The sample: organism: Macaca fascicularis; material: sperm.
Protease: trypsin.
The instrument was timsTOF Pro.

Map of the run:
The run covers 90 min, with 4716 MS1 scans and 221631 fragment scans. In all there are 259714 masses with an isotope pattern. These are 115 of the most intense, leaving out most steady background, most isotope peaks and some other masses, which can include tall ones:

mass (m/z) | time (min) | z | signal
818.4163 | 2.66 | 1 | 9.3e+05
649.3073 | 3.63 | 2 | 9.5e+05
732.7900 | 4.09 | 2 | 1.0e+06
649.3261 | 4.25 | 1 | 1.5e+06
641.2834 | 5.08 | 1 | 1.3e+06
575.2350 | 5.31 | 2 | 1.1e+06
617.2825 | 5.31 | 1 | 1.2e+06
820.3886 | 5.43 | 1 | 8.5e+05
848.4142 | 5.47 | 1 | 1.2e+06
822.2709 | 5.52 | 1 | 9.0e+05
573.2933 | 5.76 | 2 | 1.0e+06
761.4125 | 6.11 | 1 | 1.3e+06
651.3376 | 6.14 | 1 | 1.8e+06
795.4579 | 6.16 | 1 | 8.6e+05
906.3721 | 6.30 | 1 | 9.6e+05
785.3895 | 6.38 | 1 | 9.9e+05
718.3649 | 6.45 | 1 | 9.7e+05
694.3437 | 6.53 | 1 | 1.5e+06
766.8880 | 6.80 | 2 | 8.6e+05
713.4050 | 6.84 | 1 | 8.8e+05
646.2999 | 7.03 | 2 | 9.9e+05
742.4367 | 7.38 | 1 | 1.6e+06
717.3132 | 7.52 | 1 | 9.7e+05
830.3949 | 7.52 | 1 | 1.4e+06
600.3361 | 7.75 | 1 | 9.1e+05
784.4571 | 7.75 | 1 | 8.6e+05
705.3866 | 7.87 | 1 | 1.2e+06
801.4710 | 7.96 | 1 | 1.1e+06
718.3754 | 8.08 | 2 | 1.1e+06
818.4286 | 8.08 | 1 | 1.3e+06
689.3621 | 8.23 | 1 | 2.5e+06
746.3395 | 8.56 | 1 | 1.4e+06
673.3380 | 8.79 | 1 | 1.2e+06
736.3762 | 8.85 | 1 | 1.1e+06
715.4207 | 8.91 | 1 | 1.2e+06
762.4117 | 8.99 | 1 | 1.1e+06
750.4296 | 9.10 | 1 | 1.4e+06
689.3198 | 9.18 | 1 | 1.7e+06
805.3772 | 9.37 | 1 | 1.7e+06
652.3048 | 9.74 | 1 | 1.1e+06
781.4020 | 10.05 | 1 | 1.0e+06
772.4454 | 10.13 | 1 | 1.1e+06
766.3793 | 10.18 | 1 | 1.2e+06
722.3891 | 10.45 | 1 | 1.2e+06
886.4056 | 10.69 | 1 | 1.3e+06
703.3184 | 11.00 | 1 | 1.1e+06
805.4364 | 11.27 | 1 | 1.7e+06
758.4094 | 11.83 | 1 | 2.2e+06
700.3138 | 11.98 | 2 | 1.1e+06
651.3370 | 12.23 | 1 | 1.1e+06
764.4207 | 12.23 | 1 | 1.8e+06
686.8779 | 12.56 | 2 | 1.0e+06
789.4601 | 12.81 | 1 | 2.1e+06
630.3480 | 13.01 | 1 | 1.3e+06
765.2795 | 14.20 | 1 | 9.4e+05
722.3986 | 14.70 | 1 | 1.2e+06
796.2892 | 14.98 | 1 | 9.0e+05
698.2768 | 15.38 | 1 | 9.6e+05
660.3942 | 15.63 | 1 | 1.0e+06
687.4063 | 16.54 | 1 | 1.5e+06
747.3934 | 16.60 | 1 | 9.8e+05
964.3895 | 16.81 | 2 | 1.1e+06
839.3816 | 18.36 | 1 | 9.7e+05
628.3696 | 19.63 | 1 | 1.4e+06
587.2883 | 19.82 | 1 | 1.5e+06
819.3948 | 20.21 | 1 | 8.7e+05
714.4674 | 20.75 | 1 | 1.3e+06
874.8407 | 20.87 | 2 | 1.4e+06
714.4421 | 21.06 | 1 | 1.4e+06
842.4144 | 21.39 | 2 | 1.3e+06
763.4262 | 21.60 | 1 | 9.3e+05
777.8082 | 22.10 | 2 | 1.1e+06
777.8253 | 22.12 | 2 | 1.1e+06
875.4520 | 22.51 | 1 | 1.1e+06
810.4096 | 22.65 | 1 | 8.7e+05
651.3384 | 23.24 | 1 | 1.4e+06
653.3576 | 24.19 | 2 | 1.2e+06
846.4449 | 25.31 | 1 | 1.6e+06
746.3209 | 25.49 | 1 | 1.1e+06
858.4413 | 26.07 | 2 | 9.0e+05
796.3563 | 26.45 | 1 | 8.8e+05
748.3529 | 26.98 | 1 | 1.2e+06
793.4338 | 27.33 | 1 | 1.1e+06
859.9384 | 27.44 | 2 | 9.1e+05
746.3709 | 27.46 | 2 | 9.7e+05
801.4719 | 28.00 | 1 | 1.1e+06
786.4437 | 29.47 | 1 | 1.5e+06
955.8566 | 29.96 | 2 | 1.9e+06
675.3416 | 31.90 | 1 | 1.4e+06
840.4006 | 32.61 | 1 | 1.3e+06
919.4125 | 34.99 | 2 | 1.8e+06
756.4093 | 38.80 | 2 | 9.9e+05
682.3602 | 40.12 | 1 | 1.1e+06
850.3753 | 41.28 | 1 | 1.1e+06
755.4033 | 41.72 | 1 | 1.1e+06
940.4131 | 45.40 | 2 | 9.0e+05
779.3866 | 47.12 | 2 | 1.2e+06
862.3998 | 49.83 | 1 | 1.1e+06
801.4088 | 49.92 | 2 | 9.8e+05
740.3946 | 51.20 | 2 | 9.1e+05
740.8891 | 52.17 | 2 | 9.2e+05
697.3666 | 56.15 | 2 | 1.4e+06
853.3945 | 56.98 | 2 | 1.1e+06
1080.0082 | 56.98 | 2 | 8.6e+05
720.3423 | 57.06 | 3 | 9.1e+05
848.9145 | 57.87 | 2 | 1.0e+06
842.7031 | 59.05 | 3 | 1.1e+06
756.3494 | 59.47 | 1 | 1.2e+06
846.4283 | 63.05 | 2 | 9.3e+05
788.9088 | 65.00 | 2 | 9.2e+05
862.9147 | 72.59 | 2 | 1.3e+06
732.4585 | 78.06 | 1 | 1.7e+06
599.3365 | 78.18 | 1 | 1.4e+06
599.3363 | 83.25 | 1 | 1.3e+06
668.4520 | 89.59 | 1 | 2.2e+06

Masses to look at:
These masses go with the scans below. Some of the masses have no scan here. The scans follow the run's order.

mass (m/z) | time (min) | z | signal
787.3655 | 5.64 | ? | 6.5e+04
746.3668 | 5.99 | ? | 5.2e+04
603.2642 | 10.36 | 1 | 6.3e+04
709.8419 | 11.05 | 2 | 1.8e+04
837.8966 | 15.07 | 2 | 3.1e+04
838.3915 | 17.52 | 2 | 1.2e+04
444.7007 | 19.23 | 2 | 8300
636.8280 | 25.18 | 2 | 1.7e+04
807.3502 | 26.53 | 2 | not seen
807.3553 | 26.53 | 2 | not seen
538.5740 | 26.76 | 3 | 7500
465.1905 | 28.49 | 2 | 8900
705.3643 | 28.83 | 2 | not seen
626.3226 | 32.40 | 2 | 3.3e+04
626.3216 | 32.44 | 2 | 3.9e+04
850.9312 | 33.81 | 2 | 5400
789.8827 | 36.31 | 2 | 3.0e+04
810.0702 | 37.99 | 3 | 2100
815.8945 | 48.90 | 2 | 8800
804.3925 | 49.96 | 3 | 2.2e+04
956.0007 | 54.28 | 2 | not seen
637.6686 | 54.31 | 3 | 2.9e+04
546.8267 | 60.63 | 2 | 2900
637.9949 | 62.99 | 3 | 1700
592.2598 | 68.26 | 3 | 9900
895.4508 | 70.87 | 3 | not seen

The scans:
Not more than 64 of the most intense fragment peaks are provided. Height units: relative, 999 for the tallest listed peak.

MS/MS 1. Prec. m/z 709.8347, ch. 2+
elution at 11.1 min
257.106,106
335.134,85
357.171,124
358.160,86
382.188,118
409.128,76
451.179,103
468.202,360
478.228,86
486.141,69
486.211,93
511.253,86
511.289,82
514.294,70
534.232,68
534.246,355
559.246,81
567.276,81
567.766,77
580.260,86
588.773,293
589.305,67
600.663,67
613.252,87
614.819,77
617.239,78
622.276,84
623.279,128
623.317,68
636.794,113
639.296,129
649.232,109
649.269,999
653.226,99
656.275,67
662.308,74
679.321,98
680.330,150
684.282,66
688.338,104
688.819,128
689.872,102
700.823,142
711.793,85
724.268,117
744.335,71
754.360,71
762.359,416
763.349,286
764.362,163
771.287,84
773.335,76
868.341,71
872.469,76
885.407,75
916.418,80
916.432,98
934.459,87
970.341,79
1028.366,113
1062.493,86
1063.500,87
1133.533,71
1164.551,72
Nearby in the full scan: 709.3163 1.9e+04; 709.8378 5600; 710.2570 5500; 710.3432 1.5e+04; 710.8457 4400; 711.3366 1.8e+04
Peak assignments:
ion	m/z
y5	534.246
y6	649.269
y7	762.359
y9	1062.493
y10++	588.773
b3	357.171
b4	486.211
b7	885.407
y7-H2O	744.335
y8-NH3	916.432
y10-NH3++	580.260
y11-NH3++	636.794
b4-H2O	468.202
b5-H2O	639.296
p-H2O++	700.823
y9 iso1	1063.500
Leading candidate: EINEK[+43.0058]IDGSENK, 0.90

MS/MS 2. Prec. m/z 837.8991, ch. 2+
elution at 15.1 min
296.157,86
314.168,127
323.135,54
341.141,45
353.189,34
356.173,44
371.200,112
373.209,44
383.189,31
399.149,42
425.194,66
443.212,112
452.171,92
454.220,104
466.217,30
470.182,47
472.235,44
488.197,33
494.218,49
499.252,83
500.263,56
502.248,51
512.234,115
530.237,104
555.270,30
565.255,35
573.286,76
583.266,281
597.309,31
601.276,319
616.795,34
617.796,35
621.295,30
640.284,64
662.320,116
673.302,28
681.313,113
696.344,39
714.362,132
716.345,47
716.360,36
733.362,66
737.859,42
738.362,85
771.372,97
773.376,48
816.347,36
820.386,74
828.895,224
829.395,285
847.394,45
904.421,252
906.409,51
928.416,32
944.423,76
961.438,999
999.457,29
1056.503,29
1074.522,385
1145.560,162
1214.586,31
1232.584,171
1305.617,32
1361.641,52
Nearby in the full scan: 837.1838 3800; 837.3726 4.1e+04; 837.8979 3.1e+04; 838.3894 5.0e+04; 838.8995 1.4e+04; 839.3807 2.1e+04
Peak assignments:
ion	m/z
y3	371.200
y4	499.252
y5	662.320
y6	733.362
y7	847.394
y8	904.421
y9	961.438
y10	1074.522
y11	1145.560
y11++	573.286
y12	1232.584
y12++	616.795
y13	1361.641
y13++	681.313
y14++	737.859
y15++	773.376
b3	314.168
b4	443.212
b5	530.237
b6	601.276
b7	714.362
b8	771.372
y3-H2O	353.189
y9-NH3	944.423
y10-H2O	1056.503
y12-H2O	1214.586
b3-H2O	296.157
b4-H2O	425.194
b5-H2O	512.234
b6-H2O	583.266
b7-H2O	696.344
a5	502.248
p-H2O++	828.895
p-NH3++	829.395
Leading candidate: EAIESAIGGNAYQHSK, 0.99

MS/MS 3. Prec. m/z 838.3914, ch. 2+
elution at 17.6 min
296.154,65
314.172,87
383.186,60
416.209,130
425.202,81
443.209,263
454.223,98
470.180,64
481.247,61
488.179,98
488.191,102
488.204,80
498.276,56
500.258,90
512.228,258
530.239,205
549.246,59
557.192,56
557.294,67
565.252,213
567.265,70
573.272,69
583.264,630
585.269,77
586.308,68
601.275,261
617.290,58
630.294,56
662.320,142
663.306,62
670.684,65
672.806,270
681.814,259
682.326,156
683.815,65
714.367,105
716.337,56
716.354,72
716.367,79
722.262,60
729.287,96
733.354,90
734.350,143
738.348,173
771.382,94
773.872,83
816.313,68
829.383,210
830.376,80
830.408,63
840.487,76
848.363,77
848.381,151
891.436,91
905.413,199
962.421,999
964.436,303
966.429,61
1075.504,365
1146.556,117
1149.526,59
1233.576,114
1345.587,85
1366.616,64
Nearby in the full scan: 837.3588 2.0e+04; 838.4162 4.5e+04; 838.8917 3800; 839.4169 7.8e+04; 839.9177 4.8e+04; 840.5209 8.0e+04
Relative to scan 2, this peptide measures about 0.98 Da heavier. The peaks in common include scan 2's b3, b4, b5, b6, b7, b8, y5 and y6. Moved by the same mass: scan 2's y7 to 848.381, y8 to 905.413, y9 to 962.421, y10 to 1075.504, y11 to 1146.556.
Peak assignments:
ion	m/z
y5	662.320
y6	733.354
y7	848.381
y8	905.413
y9	962.421
y10	1075.504
y11	1146.556
y12	1233.576
y12++	617.290
y13++	681.814
y14++	738.348
y15++	773.872
b3	314.172
b4	443.209
b5	530.239
b6	601.275
b7	714.367
b8	771.382
y4-H2O	481.247
y6-NH3	716.337
y7-H2O	830.376
y11-NH3++	565.252
y13-NH3	1345.587
y13-H2O++	672.806
b3-H2O	296.154
b4-H2O	425.202
b5-H2O	512.228
b6-H2O	583.264
p-H2O++	829.383
Leading candidate: EAIESAIGGN[+0.9840]AYQHSK, 0.95

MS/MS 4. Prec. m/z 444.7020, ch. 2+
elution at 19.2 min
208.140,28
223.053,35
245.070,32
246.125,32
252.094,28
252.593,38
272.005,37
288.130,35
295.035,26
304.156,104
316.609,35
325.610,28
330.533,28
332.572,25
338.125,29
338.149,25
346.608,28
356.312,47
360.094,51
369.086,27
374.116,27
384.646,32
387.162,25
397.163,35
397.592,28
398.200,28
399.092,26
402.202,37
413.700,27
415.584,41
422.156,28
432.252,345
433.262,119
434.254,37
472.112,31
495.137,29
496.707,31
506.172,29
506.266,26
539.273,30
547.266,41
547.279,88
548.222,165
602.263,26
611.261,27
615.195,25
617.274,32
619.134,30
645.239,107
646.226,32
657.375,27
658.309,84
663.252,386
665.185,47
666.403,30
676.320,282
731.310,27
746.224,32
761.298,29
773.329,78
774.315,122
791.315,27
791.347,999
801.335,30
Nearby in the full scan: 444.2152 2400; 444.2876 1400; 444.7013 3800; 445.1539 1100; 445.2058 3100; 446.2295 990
Peak assignments:
ion	m/z
y3	432.252
y4	547.279
y5	676.320
y6	791.347
y5-H2O	658.309
y6-H2O	773.329
y6-NH3	774.315
internal EDE	374.116
Leading candidate: PDEDERK, 0.90

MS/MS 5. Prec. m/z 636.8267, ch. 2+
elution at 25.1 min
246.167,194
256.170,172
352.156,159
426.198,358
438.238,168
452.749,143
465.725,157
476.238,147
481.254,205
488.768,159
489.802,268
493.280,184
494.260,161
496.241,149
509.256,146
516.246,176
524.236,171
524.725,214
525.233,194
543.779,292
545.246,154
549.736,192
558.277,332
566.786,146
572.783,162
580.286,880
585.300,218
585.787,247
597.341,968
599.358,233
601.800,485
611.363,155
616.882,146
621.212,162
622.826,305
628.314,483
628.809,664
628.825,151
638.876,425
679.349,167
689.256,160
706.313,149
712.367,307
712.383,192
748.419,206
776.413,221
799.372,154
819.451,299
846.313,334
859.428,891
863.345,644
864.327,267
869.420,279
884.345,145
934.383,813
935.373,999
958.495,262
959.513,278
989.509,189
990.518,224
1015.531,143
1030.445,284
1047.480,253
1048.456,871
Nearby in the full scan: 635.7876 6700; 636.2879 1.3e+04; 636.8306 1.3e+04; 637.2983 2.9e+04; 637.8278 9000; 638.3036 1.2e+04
Peak assignments:
ion	m/z
y5	597.341
y6	712.367
y7	859.428
y8	958.495
y10++	580.286
p-NH3++	628.314
Leading candidate: LSNVFDHVVSR, 0.90

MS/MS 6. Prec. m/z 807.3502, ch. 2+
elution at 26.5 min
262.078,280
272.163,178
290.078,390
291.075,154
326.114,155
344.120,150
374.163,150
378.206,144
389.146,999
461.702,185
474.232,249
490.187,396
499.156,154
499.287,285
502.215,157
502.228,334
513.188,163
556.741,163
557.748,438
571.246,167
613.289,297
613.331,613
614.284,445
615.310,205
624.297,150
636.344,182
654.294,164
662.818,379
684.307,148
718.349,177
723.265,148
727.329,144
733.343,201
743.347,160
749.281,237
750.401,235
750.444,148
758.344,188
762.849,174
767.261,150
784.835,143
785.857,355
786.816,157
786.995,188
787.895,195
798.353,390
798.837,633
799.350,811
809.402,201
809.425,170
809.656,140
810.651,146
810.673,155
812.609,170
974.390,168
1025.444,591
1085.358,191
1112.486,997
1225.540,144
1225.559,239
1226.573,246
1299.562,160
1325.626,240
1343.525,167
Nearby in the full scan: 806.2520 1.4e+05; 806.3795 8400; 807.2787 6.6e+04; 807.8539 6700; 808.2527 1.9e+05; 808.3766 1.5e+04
Peak assignments:
ion	m/z
y5	499.287
y6	613.331
y7	750.401
y9	1025.444
y10	1112.486
y10++	556.741
y11	1225.559
y11++	613.289
y12++	662.818
y13++	727.329
b2	290.078
b3	389.146
b4	502.228
b6	749.281
y12-NH3++	654.294
y13-H2O++	718.349
b5-H2O	571.246
a2	262.078
a4	474.232
p-H2O++	798.353
p-NH3++	798.837
Leading candidate: C[+57.0215]EVLSC[+57.0215]DHNGGLPR, 0.99

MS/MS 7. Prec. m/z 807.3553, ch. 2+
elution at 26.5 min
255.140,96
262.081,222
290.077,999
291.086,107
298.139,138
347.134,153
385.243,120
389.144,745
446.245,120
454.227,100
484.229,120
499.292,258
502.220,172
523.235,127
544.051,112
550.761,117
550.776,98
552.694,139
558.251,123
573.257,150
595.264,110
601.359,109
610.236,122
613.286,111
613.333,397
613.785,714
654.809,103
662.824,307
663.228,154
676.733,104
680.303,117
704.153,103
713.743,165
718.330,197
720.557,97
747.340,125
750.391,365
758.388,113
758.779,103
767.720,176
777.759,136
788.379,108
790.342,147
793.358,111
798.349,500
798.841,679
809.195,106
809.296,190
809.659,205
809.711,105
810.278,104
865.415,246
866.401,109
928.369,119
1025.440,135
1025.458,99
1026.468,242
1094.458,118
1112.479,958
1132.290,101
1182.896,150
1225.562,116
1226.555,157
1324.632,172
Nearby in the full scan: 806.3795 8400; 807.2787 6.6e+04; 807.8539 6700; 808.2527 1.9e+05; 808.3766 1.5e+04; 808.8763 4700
Same precursor as scan 6 and at about the same time. Shared peaks include scan 6's y5, y6, y7, y9, y10, y11, y11++ and y12++.
Peak assignments:
ion	m/z
y5	499.292
y6	613.333
y7	750.391
y8	865.415
y9	1025.458
y10	1112.479
y11	1225.562
y11++	613.286
y12	1324.632
y12++	662.824
b2	290.077
b3	389.144
b4	502.220
y2-NH3	255.140
y10-H2O	1094.458
y13-H2O++	718.330
a2	262.081
p-H2O++	798.349
p-NH3++	798.841
Leading candidate: C[+57.0215]EVLSC[+57.0215]DHNGGLPR, 0.99

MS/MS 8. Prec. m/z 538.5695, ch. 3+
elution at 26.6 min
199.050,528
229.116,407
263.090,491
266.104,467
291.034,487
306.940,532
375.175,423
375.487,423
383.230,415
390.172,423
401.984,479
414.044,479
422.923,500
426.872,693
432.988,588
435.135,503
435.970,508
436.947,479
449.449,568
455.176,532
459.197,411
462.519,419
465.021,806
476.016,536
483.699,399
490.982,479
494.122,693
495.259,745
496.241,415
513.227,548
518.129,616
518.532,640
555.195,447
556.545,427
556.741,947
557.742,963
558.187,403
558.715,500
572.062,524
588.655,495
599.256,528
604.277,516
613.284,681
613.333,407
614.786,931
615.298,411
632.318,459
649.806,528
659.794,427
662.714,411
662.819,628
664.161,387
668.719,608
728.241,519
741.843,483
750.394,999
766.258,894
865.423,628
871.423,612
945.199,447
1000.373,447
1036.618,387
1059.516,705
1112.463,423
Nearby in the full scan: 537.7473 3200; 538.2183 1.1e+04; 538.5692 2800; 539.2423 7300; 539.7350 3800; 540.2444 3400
The same neutral mass as scan 6, in a different charge state and at about the same time. The peaks in common include scan 6's y6, y7, y10++, y11++ and y12++.
Peak assignments:
ion	m/z
y6	613.333
y7	750.394
y8	865.423
y9++	513.227
y10++	556.741
y11++	613.284
y12++	662.819
y11-H2O++	604.277
Leading candidate: C[+57.0215]EVLSC[+57.0215]DHNGGLPR, 0.99

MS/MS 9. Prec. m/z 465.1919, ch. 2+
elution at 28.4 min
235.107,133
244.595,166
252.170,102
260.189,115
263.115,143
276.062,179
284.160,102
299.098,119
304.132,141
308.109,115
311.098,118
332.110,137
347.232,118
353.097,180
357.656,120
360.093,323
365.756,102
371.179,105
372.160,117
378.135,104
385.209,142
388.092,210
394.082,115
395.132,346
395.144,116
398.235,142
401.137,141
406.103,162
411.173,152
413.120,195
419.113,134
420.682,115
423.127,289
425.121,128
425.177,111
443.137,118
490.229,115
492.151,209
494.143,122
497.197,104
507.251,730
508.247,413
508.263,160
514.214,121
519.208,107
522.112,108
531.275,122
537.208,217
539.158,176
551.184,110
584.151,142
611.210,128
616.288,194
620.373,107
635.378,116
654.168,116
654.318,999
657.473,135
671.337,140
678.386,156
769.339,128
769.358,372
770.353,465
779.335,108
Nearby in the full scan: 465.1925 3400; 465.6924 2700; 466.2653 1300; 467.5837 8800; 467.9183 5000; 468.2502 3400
Peak assignments:
ion	m/z
y2	260.189
y3	347.232
y4	507.251
y5	654.318
y6	769.358
b2	276.062
b3	423.127
y4-NH3	490.229
a3	395.144
internal FC[+57.0215]S	395.132
Leading candidate: C[+57.0215]DFC[+57.0215]SLK, 0.90

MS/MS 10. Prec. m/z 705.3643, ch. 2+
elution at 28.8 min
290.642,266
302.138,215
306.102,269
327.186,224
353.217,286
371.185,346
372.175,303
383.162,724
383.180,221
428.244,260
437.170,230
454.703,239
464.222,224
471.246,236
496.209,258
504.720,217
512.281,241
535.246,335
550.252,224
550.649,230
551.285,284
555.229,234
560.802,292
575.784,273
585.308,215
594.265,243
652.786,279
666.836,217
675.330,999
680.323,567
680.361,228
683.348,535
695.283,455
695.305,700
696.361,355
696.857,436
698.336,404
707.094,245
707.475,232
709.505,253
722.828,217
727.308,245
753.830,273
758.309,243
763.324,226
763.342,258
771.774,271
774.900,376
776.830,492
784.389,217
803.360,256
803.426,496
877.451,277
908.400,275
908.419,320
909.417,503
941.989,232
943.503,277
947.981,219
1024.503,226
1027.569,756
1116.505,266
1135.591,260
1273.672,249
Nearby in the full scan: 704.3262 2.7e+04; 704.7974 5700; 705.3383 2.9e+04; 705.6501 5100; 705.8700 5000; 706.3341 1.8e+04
Peak assignments: no ion series assigned
Leading candidate: unassigned

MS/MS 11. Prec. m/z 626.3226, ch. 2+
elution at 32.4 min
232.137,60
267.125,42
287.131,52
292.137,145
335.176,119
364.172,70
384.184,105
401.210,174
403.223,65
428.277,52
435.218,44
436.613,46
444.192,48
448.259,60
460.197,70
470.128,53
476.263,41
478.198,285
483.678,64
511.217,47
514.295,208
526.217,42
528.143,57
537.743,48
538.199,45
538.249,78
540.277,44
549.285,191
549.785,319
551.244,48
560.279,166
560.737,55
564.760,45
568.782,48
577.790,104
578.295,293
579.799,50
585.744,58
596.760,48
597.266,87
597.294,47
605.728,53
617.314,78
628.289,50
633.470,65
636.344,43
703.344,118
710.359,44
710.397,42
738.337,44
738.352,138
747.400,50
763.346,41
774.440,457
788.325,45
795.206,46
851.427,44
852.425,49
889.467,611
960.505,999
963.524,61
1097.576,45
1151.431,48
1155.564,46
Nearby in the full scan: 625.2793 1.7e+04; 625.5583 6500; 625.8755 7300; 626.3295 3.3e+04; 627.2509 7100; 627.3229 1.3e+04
Peak assignments:
ion	m/z
y3	401.210
y4	514.295
y6	774.440
y7	889.467
y8	960.505
y9	1097.576
y9++	549.285
y10++	577.790
b3	292.137
b5	478.198
b7	738.352
b8	851.427
y2-NH3	287.131
y3-NH3	384.184
y9-H2O++	540.277
y10-H2O++	568.782
p-H2O++	617.314
Leading candidate: PGHADFILPER, 0.99

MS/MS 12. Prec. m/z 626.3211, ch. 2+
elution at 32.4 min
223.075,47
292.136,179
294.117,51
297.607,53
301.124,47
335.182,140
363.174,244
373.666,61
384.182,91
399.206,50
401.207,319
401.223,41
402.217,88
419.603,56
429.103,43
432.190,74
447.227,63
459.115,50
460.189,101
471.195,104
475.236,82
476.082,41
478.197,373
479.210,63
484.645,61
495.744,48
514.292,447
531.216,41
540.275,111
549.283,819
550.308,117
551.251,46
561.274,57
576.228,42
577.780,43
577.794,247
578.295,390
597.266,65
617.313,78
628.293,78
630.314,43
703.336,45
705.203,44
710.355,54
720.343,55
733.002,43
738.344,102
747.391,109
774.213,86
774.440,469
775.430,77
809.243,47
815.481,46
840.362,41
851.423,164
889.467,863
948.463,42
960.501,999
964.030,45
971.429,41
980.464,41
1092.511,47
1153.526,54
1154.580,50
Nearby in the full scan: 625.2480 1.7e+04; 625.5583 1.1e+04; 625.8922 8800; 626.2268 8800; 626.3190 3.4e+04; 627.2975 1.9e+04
Same precursor as scan 11 and at about the same time. The peaks in common include that scan's b8, y3, y4, y6, y7, y8, y9++ and y10++.
Peak assignments:
ion	m/z
y3	401.207
y4	514.292
y6	774.440
y7	889.467
y8	960.501
y9++	549.283
y10	1154.580
y10++	577.794
b3	292.136
b4	363.174
b5	478.197
b7	738.344
b8	851.423
y3-NH3	384.182
y9-H2O++	540.275
b5-H2O	460.189
b7-H2O	720.343
a7	710.355
p-H2O++	617.313
internal HADF	471.195
Leading candidate: PGHADFILPER, 0.99

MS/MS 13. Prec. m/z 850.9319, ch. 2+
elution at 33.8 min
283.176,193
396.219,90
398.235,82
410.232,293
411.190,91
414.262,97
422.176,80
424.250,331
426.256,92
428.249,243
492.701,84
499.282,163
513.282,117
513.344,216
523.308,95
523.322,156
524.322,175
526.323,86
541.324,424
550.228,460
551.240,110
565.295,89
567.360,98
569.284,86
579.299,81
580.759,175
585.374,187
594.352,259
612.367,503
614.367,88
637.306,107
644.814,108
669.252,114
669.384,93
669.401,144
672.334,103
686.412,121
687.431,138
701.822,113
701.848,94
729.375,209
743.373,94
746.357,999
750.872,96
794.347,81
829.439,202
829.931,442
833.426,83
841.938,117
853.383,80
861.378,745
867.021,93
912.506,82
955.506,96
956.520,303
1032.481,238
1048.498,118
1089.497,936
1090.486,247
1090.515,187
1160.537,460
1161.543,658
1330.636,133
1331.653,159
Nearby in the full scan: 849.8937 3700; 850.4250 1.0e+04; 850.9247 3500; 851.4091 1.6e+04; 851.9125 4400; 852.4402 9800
Peak assignments:
ion	m/z
y3	422.176
y4	550.228
y6	746.357
y7	861.378
y8	1032.481
y9	1089.497
y10	1160.537
y10++	580.759
y11++	637.306
y12	1330.636
y14++	750.872
b5	428.249
b6	541.324
b7	612.367
b8	669.384
b10	955.506
b5-H2O	410.232
b6-H2O	523.322
b7-H2O	594.352
p-H2O++	841.938
y10 iso1	1161.543
Leading candidate: VTVAGLAGK[+43.0058]DPVQC[+57.0215]SR, 0.90

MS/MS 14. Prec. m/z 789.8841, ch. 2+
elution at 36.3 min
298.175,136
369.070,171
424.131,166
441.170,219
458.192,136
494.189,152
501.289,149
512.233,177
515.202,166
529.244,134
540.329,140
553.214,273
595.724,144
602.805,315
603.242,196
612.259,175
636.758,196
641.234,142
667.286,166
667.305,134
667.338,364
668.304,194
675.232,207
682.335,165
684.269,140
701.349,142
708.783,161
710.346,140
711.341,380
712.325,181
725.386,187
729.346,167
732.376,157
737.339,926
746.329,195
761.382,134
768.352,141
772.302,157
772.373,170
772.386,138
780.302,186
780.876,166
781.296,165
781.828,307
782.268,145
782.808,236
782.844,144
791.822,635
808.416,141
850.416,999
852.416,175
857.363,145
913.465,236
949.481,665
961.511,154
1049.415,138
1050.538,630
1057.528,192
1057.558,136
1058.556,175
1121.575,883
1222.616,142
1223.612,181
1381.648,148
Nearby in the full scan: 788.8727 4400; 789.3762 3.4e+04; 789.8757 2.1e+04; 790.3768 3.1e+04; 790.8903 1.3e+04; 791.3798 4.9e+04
Peak assignments:
ion	m/z
y4	553.214
y6	737.339
y7	850.416
y8	949.481
y9	1050.538
y10	1121.575
y11	1222.616
y14++	761.382
b5	458.192
b6	529.244
b8	729.346
b10	913.465
y11-H2O++	602.805
y12-NH3++	667.338
b5-NH3	441.170
b7-H2O	612.259
b8-H2O	711.341
b8-NH3	712.325
a8	701.349
p-H2O++	780.876
y11 iso1	1223.612
Leading candidate: GGNQTATVIALC[+57.0215]SMR, 0.99

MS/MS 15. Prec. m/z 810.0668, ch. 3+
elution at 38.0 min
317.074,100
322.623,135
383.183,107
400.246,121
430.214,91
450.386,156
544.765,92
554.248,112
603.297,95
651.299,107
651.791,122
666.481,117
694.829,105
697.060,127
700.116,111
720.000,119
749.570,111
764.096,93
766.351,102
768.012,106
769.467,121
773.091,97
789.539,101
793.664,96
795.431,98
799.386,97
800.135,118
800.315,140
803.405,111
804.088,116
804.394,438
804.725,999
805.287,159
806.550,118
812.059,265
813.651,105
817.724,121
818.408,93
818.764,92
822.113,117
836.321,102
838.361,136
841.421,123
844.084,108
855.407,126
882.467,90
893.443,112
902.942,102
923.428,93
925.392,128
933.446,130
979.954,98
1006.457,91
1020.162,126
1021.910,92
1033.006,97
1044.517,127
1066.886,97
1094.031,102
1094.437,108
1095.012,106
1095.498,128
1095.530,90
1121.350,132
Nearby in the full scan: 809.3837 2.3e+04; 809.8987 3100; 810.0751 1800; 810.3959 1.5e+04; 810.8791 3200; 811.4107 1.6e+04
Peak assignments:
ion	m/z
y8	882.467
y20++	1094.031
b17++	933.446
b7-NH3	841.421
b12-H2O++	651.299
b12-NH3++	651.791
b18-NH3++	1006.457
p-NH3+++	804.394
p-NH3+++ iso1	804.725
Leading candidate: QLTLQHHMGSADLNATFYGPVK, 0.60

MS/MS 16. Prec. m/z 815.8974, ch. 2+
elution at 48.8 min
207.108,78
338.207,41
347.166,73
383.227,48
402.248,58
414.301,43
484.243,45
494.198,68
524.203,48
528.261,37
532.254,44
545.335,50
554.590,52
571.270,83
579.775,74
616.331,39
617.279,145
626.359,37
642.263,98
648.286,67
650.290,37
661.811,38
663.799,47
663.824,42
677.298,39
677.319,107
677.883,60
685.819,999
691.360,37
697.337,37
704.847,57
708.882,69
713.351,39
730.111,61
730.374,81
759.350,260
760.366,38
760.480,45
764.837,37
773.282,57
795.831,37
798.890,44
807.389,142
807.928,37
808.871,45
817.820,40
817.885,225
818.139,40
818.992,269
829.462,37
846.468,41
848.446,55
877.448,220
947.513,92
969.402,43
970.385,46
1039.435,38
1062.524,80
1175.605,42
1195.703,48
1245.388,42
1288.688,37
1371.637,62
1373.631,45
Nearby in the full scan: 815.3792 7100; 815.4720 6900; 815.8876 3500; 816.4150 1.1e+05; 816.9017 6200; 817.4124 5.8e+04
Peak assignments:
ion	m/z
y3	402.248
y5	616.331
y6	730.374
y7	877.448
y10++	579.775
y12++	685.819
y13++	759.350
b6	617.279
y6-NH3	713.351
y10-NH3++	571.270
y12-NH3++	677.319
p-NH3++	807.389
Leading candidate: IFPDSGHFNVDNIR, 0.99

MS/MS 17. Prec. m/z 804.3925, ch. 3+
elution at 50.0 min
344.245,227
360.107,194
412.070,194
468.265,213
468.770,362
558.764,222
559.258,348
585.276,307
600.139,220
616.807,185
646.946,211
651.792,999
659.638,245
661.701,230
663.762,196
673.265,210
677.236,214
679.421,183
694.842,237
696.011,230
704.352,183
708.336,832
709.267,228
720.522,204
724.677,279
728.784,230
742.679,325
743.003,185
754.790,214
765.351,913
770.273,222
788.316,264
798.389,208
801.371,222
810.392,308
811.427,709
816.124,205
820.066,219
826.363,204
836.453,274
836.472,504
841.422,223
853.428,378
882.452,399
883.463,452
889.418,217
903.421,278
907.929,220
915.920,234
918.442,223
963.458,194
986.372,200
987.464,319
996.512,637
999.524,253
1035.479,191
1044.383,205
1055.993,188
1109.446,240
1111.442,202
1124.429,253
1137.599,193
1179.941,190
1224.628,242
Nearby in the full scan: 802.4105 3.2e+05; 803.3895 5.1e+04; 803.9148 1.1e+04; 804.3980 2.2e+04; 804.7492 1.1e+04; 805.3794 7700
Peak assignments:
ion	m/z
y7	811.427
y8	882.452
y9	996.512
y11	1224.628
b7	841.422
b10++	558.764
b12++	651.792
b13++	708.336
b14++	765.351
b11-H2O++	585.276
b17-H2O++	915.920
p-H2O+++	798.389
y8 iso1	883.463
Leading candidate: [-17.0265]-QLTLQHHMGSADLNATFYGPVK, 0.90

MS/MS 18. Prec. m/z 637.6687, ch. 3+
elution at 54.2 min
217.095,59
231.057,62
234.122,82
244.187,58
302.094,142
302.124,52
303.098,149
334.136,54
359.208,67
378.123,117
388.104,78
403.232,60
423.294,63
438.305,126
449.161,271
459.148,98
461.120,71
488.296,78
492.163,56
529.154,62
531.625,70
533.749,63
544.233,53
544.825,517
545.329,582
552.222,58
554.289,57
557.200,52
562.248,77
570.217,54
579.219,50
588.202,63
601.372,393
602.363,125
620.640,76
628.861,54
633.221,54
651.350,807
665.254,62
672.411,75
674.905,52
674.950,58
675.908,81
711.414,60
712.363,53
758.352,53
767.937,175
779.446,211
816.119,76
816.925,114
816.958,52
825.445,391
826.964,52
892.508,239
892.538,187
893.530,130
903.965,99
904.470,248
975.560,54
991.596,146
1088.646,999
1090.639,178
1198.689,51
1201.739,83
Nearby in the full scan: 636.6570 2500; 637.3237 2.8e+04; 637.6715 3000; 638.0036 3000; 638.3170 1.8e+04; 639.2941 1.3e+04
Peak assignments:
ion	m/z
y4	554.289
y5	651.350
y6	779.446
y7	892.538
y8	991.596
y9	1088.646
y9++	544.825
y10	1201.739
y10++	601.372
y11++	674.905
y13++	767.937
y14++	825.445
b4	492.163
y14-NH3++	816.925
a2	234.122
internal DD	231.057
internal DDA	302.094
internal DAF	334.136
internal FDD	378.123
internal LPVL	423.294
internal PVLK	438.305
internal FDDA	449.161
internal PVLKPH	672.411
y9++ iso1	545.329
Leading candidate: NFDDAFLPVLKPHLER, 0.99

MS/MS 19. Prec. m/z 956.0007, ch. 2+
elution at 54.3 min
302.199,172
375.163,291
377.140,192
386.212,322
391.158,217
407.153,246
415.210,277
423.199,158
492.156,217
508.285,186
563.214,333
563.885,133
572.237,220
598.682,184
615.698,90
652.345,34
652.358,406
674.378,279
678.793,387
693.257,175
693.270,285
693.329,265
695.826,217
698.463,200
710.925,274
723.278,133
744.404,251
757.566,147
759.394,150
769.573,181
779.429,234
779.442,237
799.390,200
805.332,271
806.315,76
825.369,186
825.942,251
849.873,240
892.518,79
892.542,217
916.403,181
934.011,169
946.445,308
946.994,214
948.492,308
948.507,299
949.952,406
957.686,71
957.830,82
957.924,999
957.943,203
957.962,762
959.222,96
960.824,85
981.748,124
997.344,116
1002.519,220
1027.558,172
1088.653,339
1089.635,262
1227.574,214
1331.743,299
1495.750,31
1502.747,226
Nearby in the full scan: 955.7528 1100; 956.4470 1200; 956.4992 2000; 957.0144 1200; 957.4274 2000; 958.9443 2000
The same neutral mass as scan 18, in a different charge state and at about the same time. Shared peaks include that scan's y6, y7 and y9.
Peak assignments:
ion	m/z
y6	779.442
y7	892.542
y9	1088.653
b3	377.140
b5	563.214
b6-NH3	693.257
p-H2O++	946.994
Leading candidate: NFDDAFLPVLKPHLER, 0.90

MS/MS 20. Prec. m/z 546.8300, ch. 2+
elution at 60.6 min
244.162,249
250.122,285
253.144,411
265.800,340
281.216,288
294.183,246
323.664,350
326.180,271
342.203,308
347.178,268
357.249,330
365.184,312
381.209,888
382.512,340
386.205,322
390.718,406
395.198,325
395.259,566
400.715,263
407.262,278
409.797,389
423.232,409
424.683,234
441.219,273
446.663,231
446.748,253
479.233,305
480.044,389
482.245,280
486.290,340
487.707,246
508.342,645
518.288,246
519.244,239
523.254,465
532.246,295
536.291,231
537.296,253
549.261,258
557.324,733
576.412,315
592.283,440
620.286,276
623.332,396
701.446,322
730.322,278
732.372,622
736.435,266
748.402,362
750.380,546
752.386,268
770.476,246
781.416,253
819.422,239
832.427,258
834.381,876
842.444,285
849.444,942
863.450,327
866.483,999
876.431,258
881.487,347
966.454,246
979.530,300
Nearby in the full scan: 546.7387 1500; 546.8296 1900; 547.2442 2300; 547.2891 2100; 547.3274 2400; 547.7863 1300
Peak assignments: no ion series assigned
Leading candidate: no peptide assigned

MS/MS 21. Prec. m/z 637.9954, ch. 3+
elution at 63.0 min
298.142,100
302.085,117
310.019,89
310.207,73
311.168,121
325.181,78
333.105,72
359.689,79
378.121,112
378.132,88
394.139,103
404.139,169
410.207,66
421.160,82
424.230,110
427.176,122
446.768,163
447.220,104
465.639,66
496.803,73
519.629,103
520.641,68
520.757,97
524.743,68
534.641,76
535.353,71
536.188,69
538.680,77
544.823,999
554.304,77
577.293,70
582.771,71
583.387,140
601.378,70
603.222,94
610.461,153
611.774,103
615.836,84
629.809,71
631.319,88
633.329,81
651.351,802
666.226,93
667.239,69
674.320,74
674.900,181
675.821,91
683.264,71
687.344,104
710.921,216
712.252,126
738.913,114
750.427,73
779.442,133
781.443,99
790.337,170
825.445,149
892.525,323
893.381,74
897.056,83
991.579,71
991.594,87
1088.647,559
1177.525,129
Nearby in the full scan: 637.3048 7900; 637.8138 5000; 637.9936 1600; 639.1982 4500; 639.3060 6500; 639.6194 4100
Against scan 19, the neutral mass is about 0.98 Da heavier. Shared peaks include scan 19's y6, y7 and y9. Moved by the same mass: scan 19's b3 to 378.121.
Peak assignments:
ion	m/z
y4	554.304
y5	651.351
y6	779.442
y7	892.525
y7++	446.768
y8	991.594
y9	1088.647
y9++	544.823
y11++	674.900
y14++	825.445
b3	378.121
b11++	631.319
internal LPV	310.207
internal DAFL	447.220
internal PVLKP	535.353
Leading candidate: N[+0.9840]FDDAFLPVLKPHLER, 0.95

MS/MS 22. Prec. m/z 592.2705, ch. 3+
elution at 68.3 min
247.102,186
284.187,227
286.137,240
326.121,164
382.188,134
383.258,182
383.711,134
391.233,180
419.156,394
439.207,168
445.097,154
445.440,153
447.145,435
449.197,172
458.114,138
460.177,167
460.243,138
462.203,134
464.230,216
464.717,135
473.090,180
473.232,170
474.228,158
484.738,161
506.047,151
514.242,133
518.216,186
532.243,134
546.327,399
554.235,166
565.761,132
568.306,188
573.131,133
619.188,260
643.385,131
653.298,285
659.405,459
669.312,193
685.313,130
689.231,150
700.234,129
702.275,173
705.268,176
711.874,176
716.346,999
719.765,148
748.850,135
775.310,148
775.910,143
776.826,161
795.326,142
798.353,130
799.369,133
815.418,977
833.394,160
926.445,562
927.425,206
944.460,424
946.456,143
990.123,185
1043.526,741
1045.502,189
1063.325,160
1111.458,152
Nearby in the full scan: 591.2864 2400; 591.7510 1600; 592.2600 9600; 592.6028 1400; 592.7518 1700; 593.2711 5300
Peak assignments:
ion	m/z
y3	391.233
y6	716.346
y7	815.418
y8	944.460
y9	1043.526
b4	447.145
b6	619.188
y8-H2O	926.445
y8-NH3	927.425
internal DGL	286.137
internal HLM	382.188
internal MGHL	439.207
internal YDGL	449.197
Leading candidate: [-18.0106]-EGDYDGLVEVMGHLMK, 0.35

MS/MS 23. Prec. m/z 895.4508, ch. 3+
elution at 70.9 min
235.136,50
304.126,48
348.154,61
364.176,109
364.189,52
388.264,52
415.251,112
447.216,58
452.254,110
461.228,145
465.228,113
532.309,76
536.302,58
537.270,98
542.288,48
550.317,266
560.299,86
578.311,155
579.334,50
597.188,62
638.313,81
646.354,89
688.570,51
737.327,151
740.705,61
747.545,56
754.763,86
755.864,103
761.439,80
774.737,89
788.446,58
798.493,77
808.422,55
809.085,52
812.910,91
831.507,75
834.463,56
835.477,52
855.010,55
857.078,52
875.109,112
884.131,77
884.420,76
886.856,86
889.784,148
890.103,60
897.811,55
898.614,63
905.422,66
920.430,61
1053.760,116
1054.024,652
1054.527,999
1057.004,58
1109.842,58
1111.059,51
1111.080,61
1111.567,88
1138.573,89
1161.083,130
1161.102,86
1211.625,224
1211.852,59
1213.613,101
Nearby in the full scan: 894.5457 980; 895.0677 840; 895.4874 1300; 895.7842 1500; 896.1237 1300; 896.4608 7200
Peak assignments:
ion	m/z
y13++	755.864
y18++	1054.024
y20++	1161.102
y21++	1211.625
b3	364.189
b4	465.228
b5	578.311
b7	788.446
b4-H2O	447.216
b5-H2O	560.299
a5	550.317
p-NH3+++	889.784
y18++ iso1	1054.527
Leading candidate: VYTTLPIC[+57.0215]ILHVVNNDTMEQVPK, 0.90

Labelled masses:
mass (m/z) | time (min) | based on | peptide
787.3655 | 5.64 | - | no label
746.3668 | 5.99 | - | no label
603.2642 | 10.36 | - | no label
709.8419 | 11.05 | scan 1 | EINEK[+43.0058]IDGSENK
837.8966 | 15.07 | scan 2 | EAIESAIGGNAYQHSK
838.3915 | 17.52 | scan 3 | EAIESAIGGN[+0.9840]AYQHSK
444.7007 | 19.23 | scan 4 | PDEDERK
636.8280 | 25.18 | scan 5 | LSNVFDHVVSR
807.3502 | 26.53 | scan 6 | C[+57.0215]EVLSC[+57.0215]DHNGGLPR
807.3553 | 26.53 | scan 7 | C[+57.0215]EVLSC[+57.0215]DHNGGLPR
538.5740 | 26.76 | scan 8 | C[+57.0215]EVLSC[+57.0215]DHNGGLPR
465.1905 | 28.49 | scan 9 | C[+57.0215]DFC[+57.0215]SLK
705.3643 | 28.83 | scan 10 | no label
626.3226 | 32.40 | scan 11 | PGHADFILPER
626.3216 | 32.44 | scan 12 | PGHADFILPER
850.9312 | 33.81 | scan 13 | VTVAGLAGK[+43.0058]DPVQC[+57.0215]SR
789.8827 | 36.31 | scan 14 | GGNQTATVIALC[+57.0215]SMR
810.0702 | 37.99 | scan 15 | QLTLQHHMGSADLNATFYGPVK (uncertain)
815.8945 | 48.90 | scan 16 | IFPDSGHFNVDNIR
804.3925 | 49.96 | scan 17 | [-17.0265]-QLTLQHHMGSADLNATFYGPVK
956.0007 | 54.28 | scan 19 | NFDDAFLPVLKPHLER
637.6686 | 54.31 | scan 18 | NFDDAFLPVLKPHLER
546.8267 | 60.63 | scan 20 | no label
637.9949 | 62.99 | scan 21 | N[+0.9840]FDDAFLPVLKPHLER
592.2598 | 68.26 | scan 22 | [-18.0106]-EGDYDGLVEVMGHLMK (only a guess)
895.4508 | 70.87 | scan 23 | VYTTLPIC[+57.0215]ILHVVNNDTMEQVPK